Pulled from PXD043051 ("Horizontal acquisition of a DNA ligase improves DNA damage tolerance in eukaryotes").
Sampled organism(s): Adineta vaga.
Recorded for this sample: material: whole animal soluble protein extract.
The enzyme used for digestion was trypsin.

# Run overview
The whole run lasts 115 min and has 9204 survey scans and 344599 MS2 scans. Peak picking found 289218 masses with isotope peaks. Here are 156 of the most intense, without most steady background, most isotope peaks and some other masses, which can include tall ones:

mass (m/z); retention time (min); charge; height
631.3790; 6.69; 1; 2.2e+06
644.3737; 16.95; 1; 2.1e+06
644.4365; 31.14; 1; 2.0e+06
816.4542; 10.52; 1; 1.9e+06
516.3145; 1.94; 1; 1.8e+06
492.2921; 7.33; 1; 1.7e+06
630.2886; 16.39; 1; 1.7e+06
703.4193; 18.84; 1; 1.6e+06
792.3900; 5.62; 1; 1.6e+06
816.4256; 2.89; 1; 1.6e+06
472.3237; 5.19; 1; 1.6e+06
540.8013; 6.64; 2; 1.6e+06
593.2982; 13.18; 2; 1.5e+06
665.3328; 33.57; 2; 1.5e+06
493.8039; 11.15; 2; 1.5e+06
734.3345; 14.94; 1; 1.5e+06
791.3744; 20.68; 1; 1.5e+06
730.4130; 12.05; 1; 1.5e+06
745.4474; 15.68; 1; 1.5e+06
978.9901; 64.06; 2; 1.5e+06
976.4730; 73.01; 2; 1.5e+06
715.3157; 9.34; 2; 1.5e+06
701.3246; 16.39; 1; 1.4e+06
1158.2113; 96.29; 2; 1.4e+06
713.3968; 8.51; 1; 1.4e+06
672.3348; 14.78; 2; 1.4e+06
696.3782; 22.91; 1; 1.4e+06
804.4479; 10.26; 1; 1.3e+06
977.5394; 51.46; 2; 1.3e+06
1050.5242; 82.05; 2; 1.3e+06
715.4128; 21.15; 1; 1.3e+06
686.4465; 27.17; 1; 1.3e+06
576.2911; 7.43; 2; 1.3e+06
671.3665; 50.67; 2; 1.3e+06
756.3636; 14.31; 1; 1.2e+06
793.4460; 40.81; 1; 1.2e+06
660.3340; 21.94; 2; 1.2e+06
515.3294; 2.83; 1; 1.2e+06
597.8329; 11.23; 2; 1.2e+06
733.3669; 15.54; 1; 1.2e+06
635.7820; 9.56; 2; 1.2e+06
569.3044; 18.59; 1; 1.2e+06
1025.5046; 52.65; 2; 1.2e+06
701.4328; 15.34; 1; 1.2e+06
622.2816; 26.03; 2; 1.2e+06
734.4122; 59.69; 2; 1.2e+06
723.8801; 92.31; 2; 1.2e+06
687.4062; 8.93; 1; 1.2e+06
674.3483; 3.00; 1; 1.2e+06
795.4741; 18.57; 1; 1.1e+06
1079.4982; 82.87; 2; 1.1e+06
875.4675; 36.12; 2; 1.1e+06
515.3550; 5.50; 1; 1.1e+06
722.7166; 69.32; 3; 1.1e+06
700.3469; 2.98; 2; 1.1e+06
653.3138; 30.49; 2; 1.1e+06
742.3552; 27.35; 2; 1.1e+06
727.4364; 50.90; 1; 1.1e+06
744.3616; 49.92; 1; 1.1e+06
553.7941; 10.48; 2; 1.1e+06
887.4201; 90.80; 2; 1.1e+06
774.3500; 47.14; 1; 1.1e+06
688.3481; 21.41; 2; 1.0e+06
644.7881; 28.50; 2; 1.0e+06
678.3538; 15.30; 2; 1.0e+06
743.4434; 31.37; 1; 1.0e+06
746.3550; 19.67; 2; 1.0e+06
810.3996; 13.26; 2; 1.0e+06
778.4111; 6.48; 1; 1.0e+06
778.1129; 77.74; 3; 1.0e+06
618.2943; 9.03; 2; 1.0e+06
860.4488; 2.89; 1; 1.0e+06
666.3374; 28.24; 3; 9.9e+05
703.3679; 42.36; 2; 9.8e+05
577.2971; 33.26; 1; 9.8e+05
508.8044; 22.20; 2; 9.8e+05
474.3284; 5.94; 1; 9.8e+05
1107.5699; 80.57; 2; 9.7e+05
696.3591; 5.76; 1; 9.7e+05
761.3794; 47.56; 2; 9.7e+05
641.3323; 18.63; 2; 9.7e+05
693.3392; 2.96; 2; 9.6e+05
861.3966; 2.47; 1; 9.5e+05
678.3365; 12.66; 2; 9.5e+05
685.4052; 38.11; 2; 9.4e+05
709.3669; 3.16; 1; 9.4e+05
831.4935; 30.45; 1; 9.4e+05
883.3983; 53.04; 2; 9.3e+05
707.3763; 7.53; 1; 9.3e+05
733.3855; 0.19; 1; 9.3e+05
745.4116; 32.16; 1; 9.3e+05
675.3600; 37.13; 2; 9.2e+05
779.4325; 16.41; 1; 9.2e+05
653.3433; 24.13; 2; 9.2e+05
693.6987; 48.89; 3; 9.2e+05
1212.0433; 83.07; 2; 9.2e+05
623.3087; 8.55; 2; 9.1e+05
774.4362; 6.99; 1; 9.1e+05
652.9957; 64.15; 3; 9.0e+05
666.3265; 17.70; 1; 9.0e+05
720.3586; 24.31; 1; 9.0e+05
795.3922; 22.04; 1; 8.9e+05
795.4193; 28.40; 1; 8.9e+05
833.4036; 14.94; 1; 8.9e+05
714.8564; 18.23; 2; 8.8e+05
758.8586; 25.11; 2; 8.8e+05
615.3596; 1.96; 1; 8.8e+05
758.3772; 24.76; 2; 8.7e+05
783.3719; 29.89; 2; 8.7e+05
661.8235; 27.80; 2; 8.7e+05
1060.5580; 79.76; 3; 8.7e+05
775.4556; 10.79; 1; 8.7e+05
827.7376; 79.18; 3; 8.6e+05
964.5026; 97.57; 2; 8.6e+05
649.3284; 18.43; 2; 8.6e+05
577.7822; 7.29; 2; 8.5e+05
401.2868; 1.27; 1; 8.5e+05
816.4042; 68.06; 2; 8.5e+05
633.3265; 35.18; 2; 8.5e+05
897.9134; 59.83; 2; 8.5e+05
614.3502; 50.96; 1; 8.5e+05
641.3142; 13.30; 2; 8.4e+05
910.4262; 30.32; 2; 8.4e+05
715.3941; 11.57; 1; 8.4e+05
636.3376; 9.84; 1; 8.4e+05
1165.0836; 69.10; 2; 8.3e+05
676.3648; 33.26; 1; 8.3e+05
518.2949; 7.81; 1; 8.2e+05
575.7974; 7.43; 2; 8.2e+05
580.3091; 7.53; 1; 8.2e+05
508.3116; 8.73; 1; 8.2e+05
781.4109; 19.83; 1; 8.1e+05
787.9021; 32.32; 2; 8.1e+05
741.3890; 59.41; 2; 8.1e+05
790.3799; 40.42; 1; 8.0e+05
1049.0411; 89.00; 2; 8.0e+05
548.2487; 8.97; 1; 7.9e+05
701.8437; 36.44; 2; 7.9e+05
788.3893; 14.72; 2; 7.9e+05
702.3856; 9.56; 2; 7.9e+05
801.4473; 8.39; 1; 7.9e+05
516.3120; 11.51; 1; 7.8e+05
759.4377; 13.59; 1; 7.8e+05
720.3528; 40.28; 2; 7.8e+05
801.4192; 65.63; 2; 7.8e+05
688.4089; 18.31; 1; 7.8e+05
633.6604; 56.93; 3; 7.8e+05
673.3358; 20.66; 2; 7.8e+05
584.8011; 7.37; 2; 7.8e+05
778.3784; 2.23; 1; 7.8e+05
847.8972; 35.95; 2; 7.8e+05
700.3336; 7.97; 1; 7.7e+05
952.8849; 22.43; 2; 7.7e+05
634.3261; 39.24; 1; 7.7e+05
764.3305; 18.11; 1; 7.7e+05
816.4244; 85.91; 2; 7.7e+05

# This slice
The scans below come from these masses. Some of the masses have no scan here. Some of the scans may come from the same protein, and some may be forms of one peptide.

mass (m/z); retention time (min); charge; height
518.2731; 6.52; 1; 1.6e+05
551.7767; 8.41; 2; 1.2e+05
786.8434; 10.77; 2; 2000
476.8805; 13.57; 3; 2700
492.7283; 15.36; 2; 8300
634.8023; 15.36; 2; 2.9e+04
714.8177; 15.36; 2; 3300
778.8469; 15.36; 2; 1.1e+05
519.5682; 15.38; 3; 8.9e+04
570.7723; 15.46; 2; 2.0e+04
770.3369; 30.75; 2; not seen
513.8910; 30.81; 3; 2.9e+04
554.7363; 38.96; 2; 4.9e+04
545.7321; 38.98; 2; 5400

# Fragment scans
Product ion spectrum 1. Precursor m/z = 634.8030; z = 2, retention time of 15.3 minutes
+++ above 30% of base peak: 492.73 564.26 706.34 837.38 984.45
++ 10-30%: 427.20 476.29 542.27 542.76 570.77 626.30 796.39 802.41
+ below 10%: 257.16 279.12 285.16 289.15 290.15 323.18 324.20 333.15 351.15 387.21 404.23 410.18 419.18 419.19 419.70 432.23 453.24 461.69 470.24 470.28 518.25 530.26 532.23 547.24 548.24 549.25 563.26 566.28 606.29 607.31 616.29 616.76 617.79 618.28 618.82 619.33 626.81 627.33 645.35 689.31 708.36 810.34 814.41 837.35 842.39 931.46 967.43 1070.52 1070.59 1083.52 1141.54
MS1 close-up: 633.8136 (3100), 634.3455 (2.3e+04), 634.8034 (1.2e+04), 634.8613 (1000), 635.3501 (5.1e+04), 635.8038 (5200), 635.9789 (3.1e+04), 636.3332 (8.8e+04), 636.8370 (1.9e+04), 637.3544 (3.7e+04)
Leading candidate: GAGVFMAAHHDR
How sure: very strong
Other candidates: -
Peak annotations: 257.16 a4, 279.12 internal FM, 285.16 b4, 290.15 y2, 404.23 a5, 410.18 y3-NH3, 419.19 y7^2, 419.70 y7^2 isotope, 427.20 y3, 432.23 b5, 492.73 y8^2, 542.27 y9^2, 547.24 y4-NH3, 563.26 b6, 564.26 y4, 570.77 y10^2, 606.29 y11^2, 616.29 b7-H2O, 618.28 y5-NH3, 626.30 parent-NH3^2, 689.31 y6-NH3, 706.34 y6, 837.38 y7, 842.39 b9, 967.43 y8-NH3, 984.45 y8, 1083.52 y9

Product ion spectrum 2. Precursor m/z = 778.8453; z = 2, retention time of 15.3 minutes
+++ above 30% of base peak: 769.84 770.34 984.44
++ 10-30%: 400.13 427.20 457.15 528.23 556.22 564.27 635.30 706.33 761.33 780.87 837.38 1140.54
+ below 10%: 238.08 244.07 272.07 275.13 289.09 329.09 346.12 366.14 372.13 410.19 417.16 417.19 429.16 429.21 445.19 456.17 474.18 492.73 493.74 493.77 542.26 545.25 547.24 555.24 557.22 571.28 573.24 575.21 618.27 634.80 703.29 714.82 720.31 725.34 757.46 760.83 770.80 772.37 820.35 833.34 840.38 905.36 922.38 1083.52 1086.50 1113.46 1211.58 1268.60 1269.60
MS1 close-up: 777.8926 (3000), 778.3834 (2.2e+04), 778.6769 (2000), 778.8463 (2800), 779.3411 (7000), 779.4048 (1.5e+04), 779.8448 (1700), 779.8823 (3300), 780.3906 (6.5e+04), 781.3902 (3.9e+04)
Against scan 1, this peptide measures about 288.08 Da heavier. The two peak together, so the shorter may have broken off the longer in the ion source. The peaks in common include scan 1's y3, y4, y6, y7, y8, y8^2, y9 and y9^2. Shifted by that mass, divided by the ion's charge: that scan's b4 to 573.24 (b6 here), b5 to 720.31 (b7 here), y10^2 to 714.82 (y13^2 here).
Leading candidate: QC[Carbamidomethyl]GAGVFMAAHHDR
How sure: very strong
Other candidates: -
Peak annotations: 272.07 b2-NH3, 275.13 internal HH, 289.09 b2, 329.09 b3-NH3, 346.12 b3, 400.13 b4-NH3, 410.19 y7-H2O^2, 417.16 b4, 427.20 y3, 456.17 b5-H2O, 457.15 b5-NH3, 474.18 b5, 492.73 y8^2, 542.26 y9^2, 545.25 a6, 547.24 y4-NH3, 555.24 b6-H2O, 556.22 b6-NH3, 564.27 y4, 573.24 b6, 618.27 y5-NH3, 634.80 y12^2, 635.30 y5, 703.29 b7-NH3, 706.33 y6, 714.82 y13^2, 720.31 b7, 769.84 parent-H2O^2, 770.34 parent-NH3^2, 820.35 y7-NH3, 833.34 b8-H2O, 837.38 y7, 905.36 b9-NH3, 922.38 b9, 984.44 y8, 1083.52 y9, 1113.46 b11-NH3, 1140.54 y10, 1211.58 y11, 1268.60 y12, 1269.60 y12 isotope

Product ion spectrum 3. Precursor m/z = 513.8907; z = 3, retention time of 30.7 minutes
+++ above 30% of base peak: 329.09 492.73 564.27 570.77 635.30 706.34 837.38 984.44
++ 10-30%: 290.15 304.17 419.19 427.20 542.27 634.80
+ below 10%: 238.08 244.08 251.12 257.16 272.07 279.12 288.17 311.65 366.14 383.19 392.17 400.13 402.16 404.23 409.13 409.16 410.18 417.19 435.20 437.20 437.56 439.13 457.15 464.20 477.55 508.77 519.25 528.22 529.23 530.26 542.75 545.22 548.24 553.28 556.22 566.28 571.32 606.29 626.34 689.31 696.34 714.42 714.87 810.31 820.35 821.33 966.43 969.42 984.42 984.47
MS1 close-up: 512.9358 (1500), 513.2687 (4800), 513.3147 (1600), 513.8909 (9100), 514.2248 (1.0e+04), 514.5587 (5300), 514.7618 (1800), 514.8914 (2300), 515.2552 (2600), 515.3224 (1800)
Relative to scan 2, this peptide measures about 17.03 Da lighter. The peaks in common include scan 2's y4, y5, y6, y7, y8, y8^2, y9^2 and y12^2. Shifted by that mass: scan 2's b2 to 272.07, b3 to 329.09, b4 to 400.13, b5 to 457.15, b6 to 556.22.
Leading candidate: [Gln->pyro-Glu]-QC[Carbamidomethyl]GAGVFMAAHHDR
How sure: very strong
Other candidates: -
Peak annotations: 244.08 a2, 251.12 internal FM-CO, 272.07 b2, 279.12 internal FM, 290.15 y2, 304.17 internal GVF, 329.09 b3, 400.13 b4, 410.18 y3-NH3, 419.19 y7^2, 427.20 y3, 439.13 b5-H2O, 457.15 b5, 492.73 y8^2, 528.22 a6, 542.27 y9^2, 556.22 b6, 564.27 y4, 570.77 y10^2, 606.29 y11^2, 634.80 y12^2, 635.30 y5, 689.31 y6-NH3, 706.34 y6, 820.35 y7-NH3, 837.38 y7, 966.43 y8-H2O, 984.44 y8

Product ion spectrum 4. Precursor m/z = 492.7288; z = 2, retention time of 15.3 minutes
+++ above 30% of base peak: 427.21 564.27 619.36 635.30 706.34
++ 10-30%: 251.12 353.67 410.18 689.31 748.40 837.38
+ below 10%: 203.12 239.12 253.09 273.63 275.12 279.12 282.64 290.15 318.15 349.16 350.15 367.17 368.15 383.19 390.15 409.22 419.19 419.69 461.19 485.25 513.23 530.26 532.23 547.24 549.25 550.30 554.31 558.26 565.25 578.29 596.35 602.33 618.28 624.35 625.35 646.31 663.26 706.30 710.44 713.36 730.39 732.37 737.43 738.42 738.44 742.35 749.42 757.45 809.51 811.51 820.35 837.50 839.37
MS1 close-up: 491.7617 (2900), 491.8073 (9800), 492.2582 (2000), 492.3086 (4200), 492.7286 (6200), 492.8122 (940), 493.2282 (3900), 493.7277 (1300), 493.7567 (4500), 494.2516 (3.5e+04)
Compared with scan 1, this peptide measures about 284.15 Da lighter. The two peak together, so the shorter may have broken off the longer in the ion source. Shared peaks include that scan's y2, y3, y4, y6, y7 and y7^2. Moved by the same mass: that scan's b6 to 279.12 (b2 here), b9 to 558.26 (b5 here).
Leading candidate: FMAAHHDR
How sure: very strong
Other candidates: -
Peak annotations: 251.12 a2, 253.09 internal HD, 273.63 y4-H2O^2, 275.12 internal HH, 279.12 b2, 282.64 y4^2, 290.15 y2, 318.15 y5^2, 350.15 b3, 353.67 y6^2, 390.15 internal HHD, 410.18 y3-NH3, 419.19 y7^2, 427.21 y3, 461.19 internal AHHD, 530.26 a5, 547.24 y4-NH3, 558.26 b5, 564.27 y4, 618.28 y5-NH3, 635.30 y5, 689.31 y6-NH3, 706.34 y6, 820.35 y7-NH3, 837.38 y7

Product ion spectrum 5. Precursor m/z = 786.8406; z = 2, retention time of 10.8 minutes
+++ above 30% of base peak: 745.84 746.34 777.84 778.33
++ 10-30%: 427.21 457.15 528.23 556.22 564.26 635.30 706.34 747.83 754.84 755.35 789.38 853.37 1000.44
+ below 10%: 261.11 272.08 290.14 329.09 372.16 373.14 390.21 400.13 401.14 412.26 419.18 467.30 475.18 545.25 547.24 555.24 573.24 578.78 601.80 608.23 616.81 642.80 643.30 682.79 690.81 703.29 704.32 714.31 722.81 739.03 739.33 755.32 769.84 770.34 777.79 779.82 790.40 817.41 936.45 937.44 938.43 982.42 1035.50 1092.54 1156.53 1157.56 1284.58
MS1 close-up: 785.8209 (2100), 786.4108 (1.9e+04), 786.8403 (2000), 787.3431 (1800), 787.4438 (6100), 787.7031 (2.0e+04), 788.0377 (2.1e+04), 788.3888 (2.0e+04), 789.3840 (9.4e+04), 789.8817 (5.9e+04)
Against scan 2, this peptide measures about 15.99 Da heavier. Recurring here: scan 2's b6, y3, y4, y5 and y6. Shifted by that mass, divided by the ion's charge: scan 2's y7 to 853.37, y8 to 1000.44, y10 to 1156.53, y12 to 1284.58, y12^2 to 642.80.
Leading candidate: QC[Carbamidomethyl]GAGVFM[Oxidation]AAHHDR
How sure: very strong
Other candidates: -
Peak annotations: 290.14 y2, 329.09 b3-NH3, 400.13 b4-NH3, 427.21 y3, 457.15 b5-NH3, 545.25 a6, 547.24 y4-NH3, 556.22 b6-NH3, 564.26 y4, 573.24 b6, 635.30 y5, 642.80 y12^2, 643.30 y12^2 isotope, 690.81 y13-CH4SO^2, 703.29 b7-NH3, 706.34 y6, 722.81 y13^2, 754.84 parent-CH4SO^2, 755.35 parent-CH4SO^2 isotope, 777.84 parent-H2O^2, 778.33 parent-NH3^2, 789.38 y7-CH4SO, 853.37 y7, 936.45 y8-CH4SO, 982.42 y8-H2O, 1000.44 y8, 1092.54 y10-CH4SO, 1156.53 y10, 1284.58 y12

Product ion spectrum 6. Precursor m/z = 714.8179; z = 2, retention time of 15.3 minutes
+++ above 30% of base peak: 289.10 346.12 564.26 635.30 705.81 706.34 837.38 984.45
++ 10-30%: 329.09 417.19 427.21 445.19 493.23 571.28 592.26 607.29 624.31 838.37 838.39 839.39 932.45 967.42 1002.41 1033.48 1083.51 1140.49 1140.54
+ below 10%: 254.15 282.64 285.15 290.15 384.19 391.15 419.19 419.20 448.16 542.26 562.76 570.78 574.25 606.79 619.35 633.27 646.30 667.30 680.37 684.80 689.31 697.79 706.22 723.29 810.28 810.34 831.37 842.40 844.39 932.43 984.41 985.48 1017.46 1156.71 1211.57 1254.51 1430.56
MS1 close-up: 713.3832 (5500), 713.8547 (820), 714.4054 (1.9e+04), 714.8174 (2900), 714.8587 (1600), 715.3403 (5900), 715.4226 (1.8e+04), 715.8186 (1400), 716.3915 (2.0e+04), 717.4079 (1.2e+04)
Against scan 2, the neutral mass is about 128.05 Da lighter. The two peak together, so the shorter may have broken off the longer in the ion source. The peaks in common include scan 2's y5, y6, y7, y8, y9, y9^2, y10 and y11. Moved by the same mass, divided by the ion's charge: scan 2's b5 to 346.12 (b4 here), b6 to 445.19 (b5 here), b7 to 592.26 (b6 here), y12^2 to 570.78 (y10^2 here).
Leading candidate: C[Carbamidomethyl]GAGVFMAAHHDR
How sure: very strong
Other candidates: -
Peak annotations: 289.10 b3, 290.15 y2, 346.12 b4, 417.19 a5, 419.19 y7^2, 427.21 y3, 445.19 b5, 542.26 y9^2, 564.26 y4, 570.78 y10^2, 574.25 b6-H2O, 592.26 b6, 635.30 y5, 689.31 y6-NH3, 705.81 parent-H2O^2, 706.34 y6, 723.29 b7, 837.38 y7, 967.42 y8-NH3, 984.41 b10-H2O, 984.45 y8, 1083.51 y9, 1140.54 y10, 1211.57 y11, 1254.51 b12

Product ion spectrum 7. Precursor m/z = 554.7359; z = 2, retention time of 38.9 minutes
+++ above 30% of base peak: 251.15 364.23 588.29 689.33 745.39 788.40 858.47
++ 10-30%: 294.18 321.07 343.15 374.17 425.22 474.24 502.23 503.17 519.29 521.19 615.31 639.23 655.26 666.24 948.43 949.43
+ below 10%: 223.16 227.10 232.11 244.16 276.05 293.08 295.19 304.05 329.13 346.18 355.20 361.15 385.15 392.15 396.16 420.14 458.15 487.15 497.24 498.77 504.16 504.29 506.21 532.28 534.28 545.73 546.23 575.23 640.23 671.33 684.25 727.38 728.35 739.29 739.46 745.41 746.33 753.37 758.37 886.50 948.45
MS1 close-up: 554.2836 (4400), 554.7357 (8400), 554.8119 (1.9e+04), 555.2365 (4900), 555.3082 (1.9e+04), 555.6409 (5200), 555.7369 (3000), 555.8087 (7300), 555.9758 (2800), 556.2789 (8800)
Leading candidate: C[Carbamidomethyl]C[Carbamidomethyl]VTYMFK
How sure: very strong
Other candidates: -
Peak annotations: 293.08 a2, 294.18 y2, 321.07 b2, 343.15 internal C[Carbamidomethyl]VT-H2O, 361.15 internal C[Carbamidomethyl]VT, 392.15 a3, 396.16 internal TYM, 420.14 b3, 425.22 y3, 503.17 b4-H2O, 521.19 b4, 545.73 parent-H2O^2, 546.23 parent-H2O^2 isotope, 588.29 y4, 666.24 b5-H2O, 671.33 y5-H2O, 684.25 b5, 689.33 y5, 788.40 y6, 948.43 y7
Probable second peptide in the scan: IHIPEFQPK (2+, m/z 554.81): 251.15 b2, 364.23 b3, 519.29 y4, 745.39 y6, 858.47 y7

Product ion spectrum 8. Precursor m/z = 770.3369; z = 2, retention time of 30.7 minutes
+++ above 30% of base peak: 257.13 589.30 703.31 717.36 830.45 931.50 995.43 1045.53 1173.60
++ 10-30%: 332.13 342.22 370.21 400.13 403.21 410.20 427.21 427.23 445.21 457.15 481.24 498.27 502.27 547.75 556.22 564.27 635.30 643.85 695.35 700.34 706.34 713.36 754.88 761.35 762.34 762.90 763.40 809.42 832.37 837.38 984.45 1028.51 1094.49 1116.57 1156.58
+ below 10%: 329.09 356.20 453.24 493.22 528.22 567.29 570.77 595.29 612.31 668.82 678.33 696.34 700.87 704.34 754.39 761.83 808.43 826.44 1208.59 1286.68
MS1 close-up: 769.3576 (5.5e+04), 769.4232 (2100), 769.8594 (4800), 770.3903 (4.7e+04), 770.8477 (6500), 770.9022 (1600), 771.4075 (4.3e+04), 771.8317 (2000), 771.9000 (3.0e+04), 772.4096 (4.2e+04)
Same neutral mass as scan 3, in a different charge state and at about the same time. The peaks in common include that scan's b6, y3, y4, y5, y6, y7, y8 and y10^2.
Leading candidate: [Gln->pyro-Glu]-QC[Carbamidomethyl]GAGVFMAAHHDR
How sure: very strong
Other candidates: -
Peak annotations: 329.09 b3, 400.13 b4, 427.21 y3, 457.15 b5, 528.22 a6, 556.22 b6, 564.27 y4, 570.77 y10^2, 635.30 y5, 706.34 y6, 761.83 parent-NH3^2, 837.38 y7, 984.45 y8

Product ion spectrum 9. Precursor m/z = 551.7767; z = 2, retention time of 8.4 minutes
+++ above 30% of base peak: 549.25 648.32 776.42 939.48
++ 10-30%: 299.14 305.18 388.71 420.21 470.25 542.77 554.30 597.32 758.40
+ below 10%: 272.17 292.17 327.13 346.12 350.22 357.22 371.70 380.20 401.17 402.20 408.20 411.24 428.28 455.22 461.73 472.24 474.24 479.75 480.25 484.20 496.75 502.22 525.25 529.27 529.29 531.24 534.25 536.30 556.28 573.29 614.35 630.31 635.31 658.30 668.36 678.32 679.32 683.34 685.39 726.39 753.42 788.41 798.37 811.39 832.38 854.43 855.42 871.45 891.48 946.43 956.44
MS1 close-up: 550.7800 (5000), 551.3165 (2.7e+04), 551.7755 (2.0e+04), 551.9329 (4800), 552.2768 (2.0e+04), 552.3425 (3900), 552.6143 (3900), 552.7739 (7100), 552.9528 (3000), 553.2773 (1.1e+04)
Leading candidate: YYKVEDTGK
How sure: very strong
Other candidates: -
Peak annotations: 292.17 internal YK, 299.14 a2, 305.18 y3, 327.13 b2, 346.12 internal EDT, 380.20 y7-NH3^2, 388.71 y7^2, 402.20 y4-H2O, 420.21 y4, 461.73 y8-NH3^2, 470.25 y8^2, 472.24 internal KVED, 531.24 y5-H2O, 542.77 parent-H2O^2, 549.25 y5, 554.30 b4, 630.31 y6-H2O, 648.32 y6, 683.34 b5, 758.40 y7-H2O, 776.42 y7, 798.37 b6, 939.48 y8, 956.44 b8

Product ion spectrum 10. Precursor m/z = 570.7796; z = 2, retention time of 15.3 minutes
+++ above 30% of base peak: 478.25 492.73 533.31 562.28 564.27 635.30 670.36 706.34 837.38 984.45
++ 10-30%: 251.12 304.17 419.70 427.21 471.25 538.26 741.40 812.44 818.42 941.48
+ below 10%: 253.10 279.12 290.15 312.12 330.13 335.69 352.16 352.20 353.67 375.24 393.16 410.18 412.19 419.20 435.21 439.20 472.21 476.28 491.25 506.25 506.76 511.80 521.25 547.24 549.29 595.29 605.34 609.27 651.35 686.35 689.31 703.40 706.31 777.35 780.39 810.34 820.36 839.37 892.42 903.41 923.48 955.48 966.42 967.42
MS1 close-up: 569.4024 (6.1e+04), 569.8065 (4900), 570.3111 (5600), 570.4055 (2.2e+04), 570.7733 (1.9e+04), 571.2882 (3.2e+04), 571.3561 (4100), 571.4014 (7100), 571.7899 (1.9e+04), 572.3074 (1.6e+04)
Against scan 1, the neutral mass is about 128.05 Da lighter. Recurring here: scan 1's y2, y3, y4, y6, y7, y7^2, y8 and y8^2. Shifted by that mass: that scan's b6 to 435.21 (b4 here).
Leading candidate: GVFMAAHHDR
How sure: strong
Other candidates: -
Peak annotations: 251.12 internal FM-CO, 253.10 internal HD, 279.12 internal FM, 290.15 y2, 304.17 b3, 353.67 y6^2, 410.18 y3-NH3, 419.20 y7^2, 427.21 y3, 435.21 b4, 478.25 a5, 492.73 y8^2, 506.25 b5, 547.24 y4-NH3, 564.27 y4, 635.30 y5, 689.31 y6-NH3, 706.34 y6, 820.36 y7-NH3, 837.38 y7, 966.42 b9, 967.42 y8-NH3, 984.45 y8

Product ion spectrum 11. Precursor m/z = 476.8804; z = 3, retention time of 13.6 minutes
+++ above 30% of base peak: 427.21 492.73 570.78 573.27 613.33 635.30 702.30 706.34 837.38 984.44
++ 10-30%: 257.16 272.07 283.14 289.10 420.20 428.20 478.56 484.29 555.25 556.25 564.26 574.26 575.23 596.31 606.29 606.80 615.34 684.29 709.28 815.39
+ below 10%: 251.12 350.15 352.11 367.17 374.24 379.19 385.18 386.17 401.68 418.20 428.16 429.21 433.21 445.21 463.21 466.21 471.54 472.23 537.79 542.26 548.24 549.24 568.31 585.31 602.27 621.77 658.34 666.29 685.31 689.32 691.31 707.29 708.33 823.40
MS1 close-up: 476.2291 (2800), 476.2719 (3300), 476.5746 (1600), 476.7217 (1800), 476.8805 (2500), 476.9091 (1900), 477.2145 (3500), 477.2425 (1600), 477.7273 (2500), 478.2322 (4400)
The same neutral mass as scan 6, at another charge, but 2 min earlier. Shared peaks include that scan's y3, y4, y5, y6, y7, y8, y9^2 and y10^2.
Leading candidate: C[Carbamidomethyl]GAGVFMAAHHDR
How sure: very strong
Other candidates: -
Peak annotations: 289.10 b3, 350.15 internal FMA, 427.21 y3, 492.73 y8^2, 542.26 y9^2, 564.26 y4, 570.78 y10^2, 606.29 y11^2, 635.30 y5, 689.32 y6-NH3, 706.34 y6, 837.38 y7, 984.44 y8

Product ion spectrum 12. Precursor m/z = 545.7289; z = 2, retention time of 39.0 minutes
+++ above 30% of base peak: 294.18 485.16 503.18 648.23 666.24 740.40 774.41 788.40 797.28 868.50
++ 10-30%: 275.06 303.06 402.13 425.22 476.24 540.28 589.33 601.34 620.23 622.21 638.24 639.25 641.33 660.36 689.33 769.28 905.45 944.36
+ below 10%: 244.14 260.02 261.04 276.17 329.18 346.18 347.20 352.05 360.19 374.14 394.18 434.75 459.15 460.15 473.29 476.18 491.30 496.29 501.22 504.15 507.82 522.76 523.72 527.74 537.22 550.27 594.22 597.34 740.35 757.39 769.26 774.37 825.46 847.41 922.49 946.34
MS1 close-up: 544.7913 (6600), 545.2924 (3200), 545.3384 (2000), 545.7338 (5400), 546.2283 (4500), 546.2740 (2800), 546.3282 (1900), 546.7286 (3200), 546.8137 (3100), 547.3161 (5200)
Leading candidate: no reliable match

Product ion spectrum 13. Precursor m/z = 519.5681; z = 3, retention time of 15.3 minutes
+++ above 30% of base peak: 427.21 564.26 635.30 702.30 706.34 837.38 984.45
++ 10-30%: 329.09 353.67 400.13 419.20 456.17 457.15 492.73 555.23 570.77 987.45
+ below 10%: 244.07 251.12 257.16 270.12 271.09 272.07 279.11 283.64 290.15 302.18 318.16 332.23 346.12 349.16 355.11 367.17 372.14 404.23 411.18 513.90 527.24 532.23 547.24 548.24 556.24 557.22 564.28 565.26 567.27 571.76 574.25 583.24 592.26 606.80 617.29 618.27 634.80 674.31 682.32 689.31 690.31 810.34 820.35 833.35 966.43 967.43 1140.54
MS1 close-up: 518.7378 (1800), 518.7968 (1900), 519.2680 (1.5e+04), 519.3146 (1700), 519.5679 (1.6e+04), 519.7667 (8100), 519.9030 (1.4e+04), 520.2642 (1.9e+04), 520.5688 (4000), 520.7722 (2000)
Same neutral mass as scan 2, in a different charge state and at about the same time. Shared peaks include that scan's y4, y5, y6, y7, y8, y8^2, y10 and y12^2.
Leading candidate: QC[Carbamidomethyl]GAGVFMAAHHDR
How sure: very strong
Other candidates: -
Peak annotations: 271.09 b2-H2O, 272.07 b2-NH3, 279.11 internal FM, 290.15 y2, 318.16 y5^2, 329.09 b3-NH3, 346.12 b3, 353.67 y6^2, 400.13 b4-NH3, 419.20 y7^2, 427.21 y3, 456.17 b5-H2O, 457.15 b5-NH3, 492.73 y8^2, 513.90 parent-NH3^3, 547.24 y4-NH3, 555.23 b6-H2O, 557.22 b11-NH3^2, 564.26 y4, 570.77 y10^2, 617.29 y5-H2O, 618.27 y5-NH3, 634.80 y12^2, 635.30 y5, 689.31 y6-NH3, 702.30 b7-H2O, 706.34 y6, 820.35 y7-NH3, 833.35 b8-H2O, 837.38 y7, 966.43 y8-H2O, 967.43 y8-NH3, 984.45 y8, 1140.54 y10

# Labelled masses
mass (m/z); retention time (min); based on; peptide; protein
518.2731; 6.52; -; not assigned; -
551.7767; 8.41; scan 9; YYKVEDTGK; Ubiquitin-like domain-containing protein (A0A816HNG2)
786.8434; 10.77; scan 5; QC[Carbamidomethyl]GAGVFM[Oxidation]AAHHDR; Ubiquitin-like domain-containing protein (A0A816HNG2)
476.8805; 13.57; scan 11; C[Carbamidomethyl]GAGVFMAAHHDR; Ubiquitin-like domain-containing protein (A0A816HNG2)
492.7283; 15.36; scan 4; FMAAHHDR; Ubiquitin-like domain-containing protein (A0A816HNG2)
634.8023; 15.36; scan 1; GAGVFMAAHHDR; Ubiquitin-like domain-containing protein (A0A816HNG2)
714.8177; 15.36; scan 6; C[Carbamidomethyl]GAGVFMAAHHDR; Ubiquitin-like domain-containing protein (A0A816HNG2)
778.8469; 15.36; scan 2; QC[Carbamidomethyl]GAGVFMAAHHDR; Ubiquitin-like domain-containing protein (A0A816HNG2)
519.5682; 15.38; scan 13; QC[Carbamidomethyl]GAGVFMAAHHDR; Ubiquitin-like domain-containing protein (A0A816HNG2)
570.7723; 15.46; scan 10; GVFMAAHHDR; Ubiquitin-like domain-containing protein (A0A816HNG2)
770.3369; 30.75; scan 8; [Gln->pyro-Glu]-QC[Carbamidomethyl]GAGVFMAAHHDR; Ubiquitin-like domain-containing protein (A0A816HNG2)
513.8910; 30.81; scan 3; [Gln->pyro-Glu]-QC[Carbamidomethyl]GAGVFMAAHHDR; Ubiquitin-like domain-containing protein (A0A816HNG2)
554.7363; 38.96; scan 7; C[Carbamidomethyl]C[Carbamidomethyl]VTYMFK; Ubiquitin-like domain-containing protein (A0A816HNG2)
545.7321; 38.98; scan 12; not assigned; -

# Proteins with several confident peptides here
- Scans 1, 2, 3, 4, 5, 6, 7, 8, 9, 10, 11 and 13: 7 peptides of Ubiquitin-like domain-containing protein (EDS130_LOCUS23479, A0A816HNG2, Adineta ricciae). These scans cover residues 105-113, 125-138 and 144-151 of its 158 residues.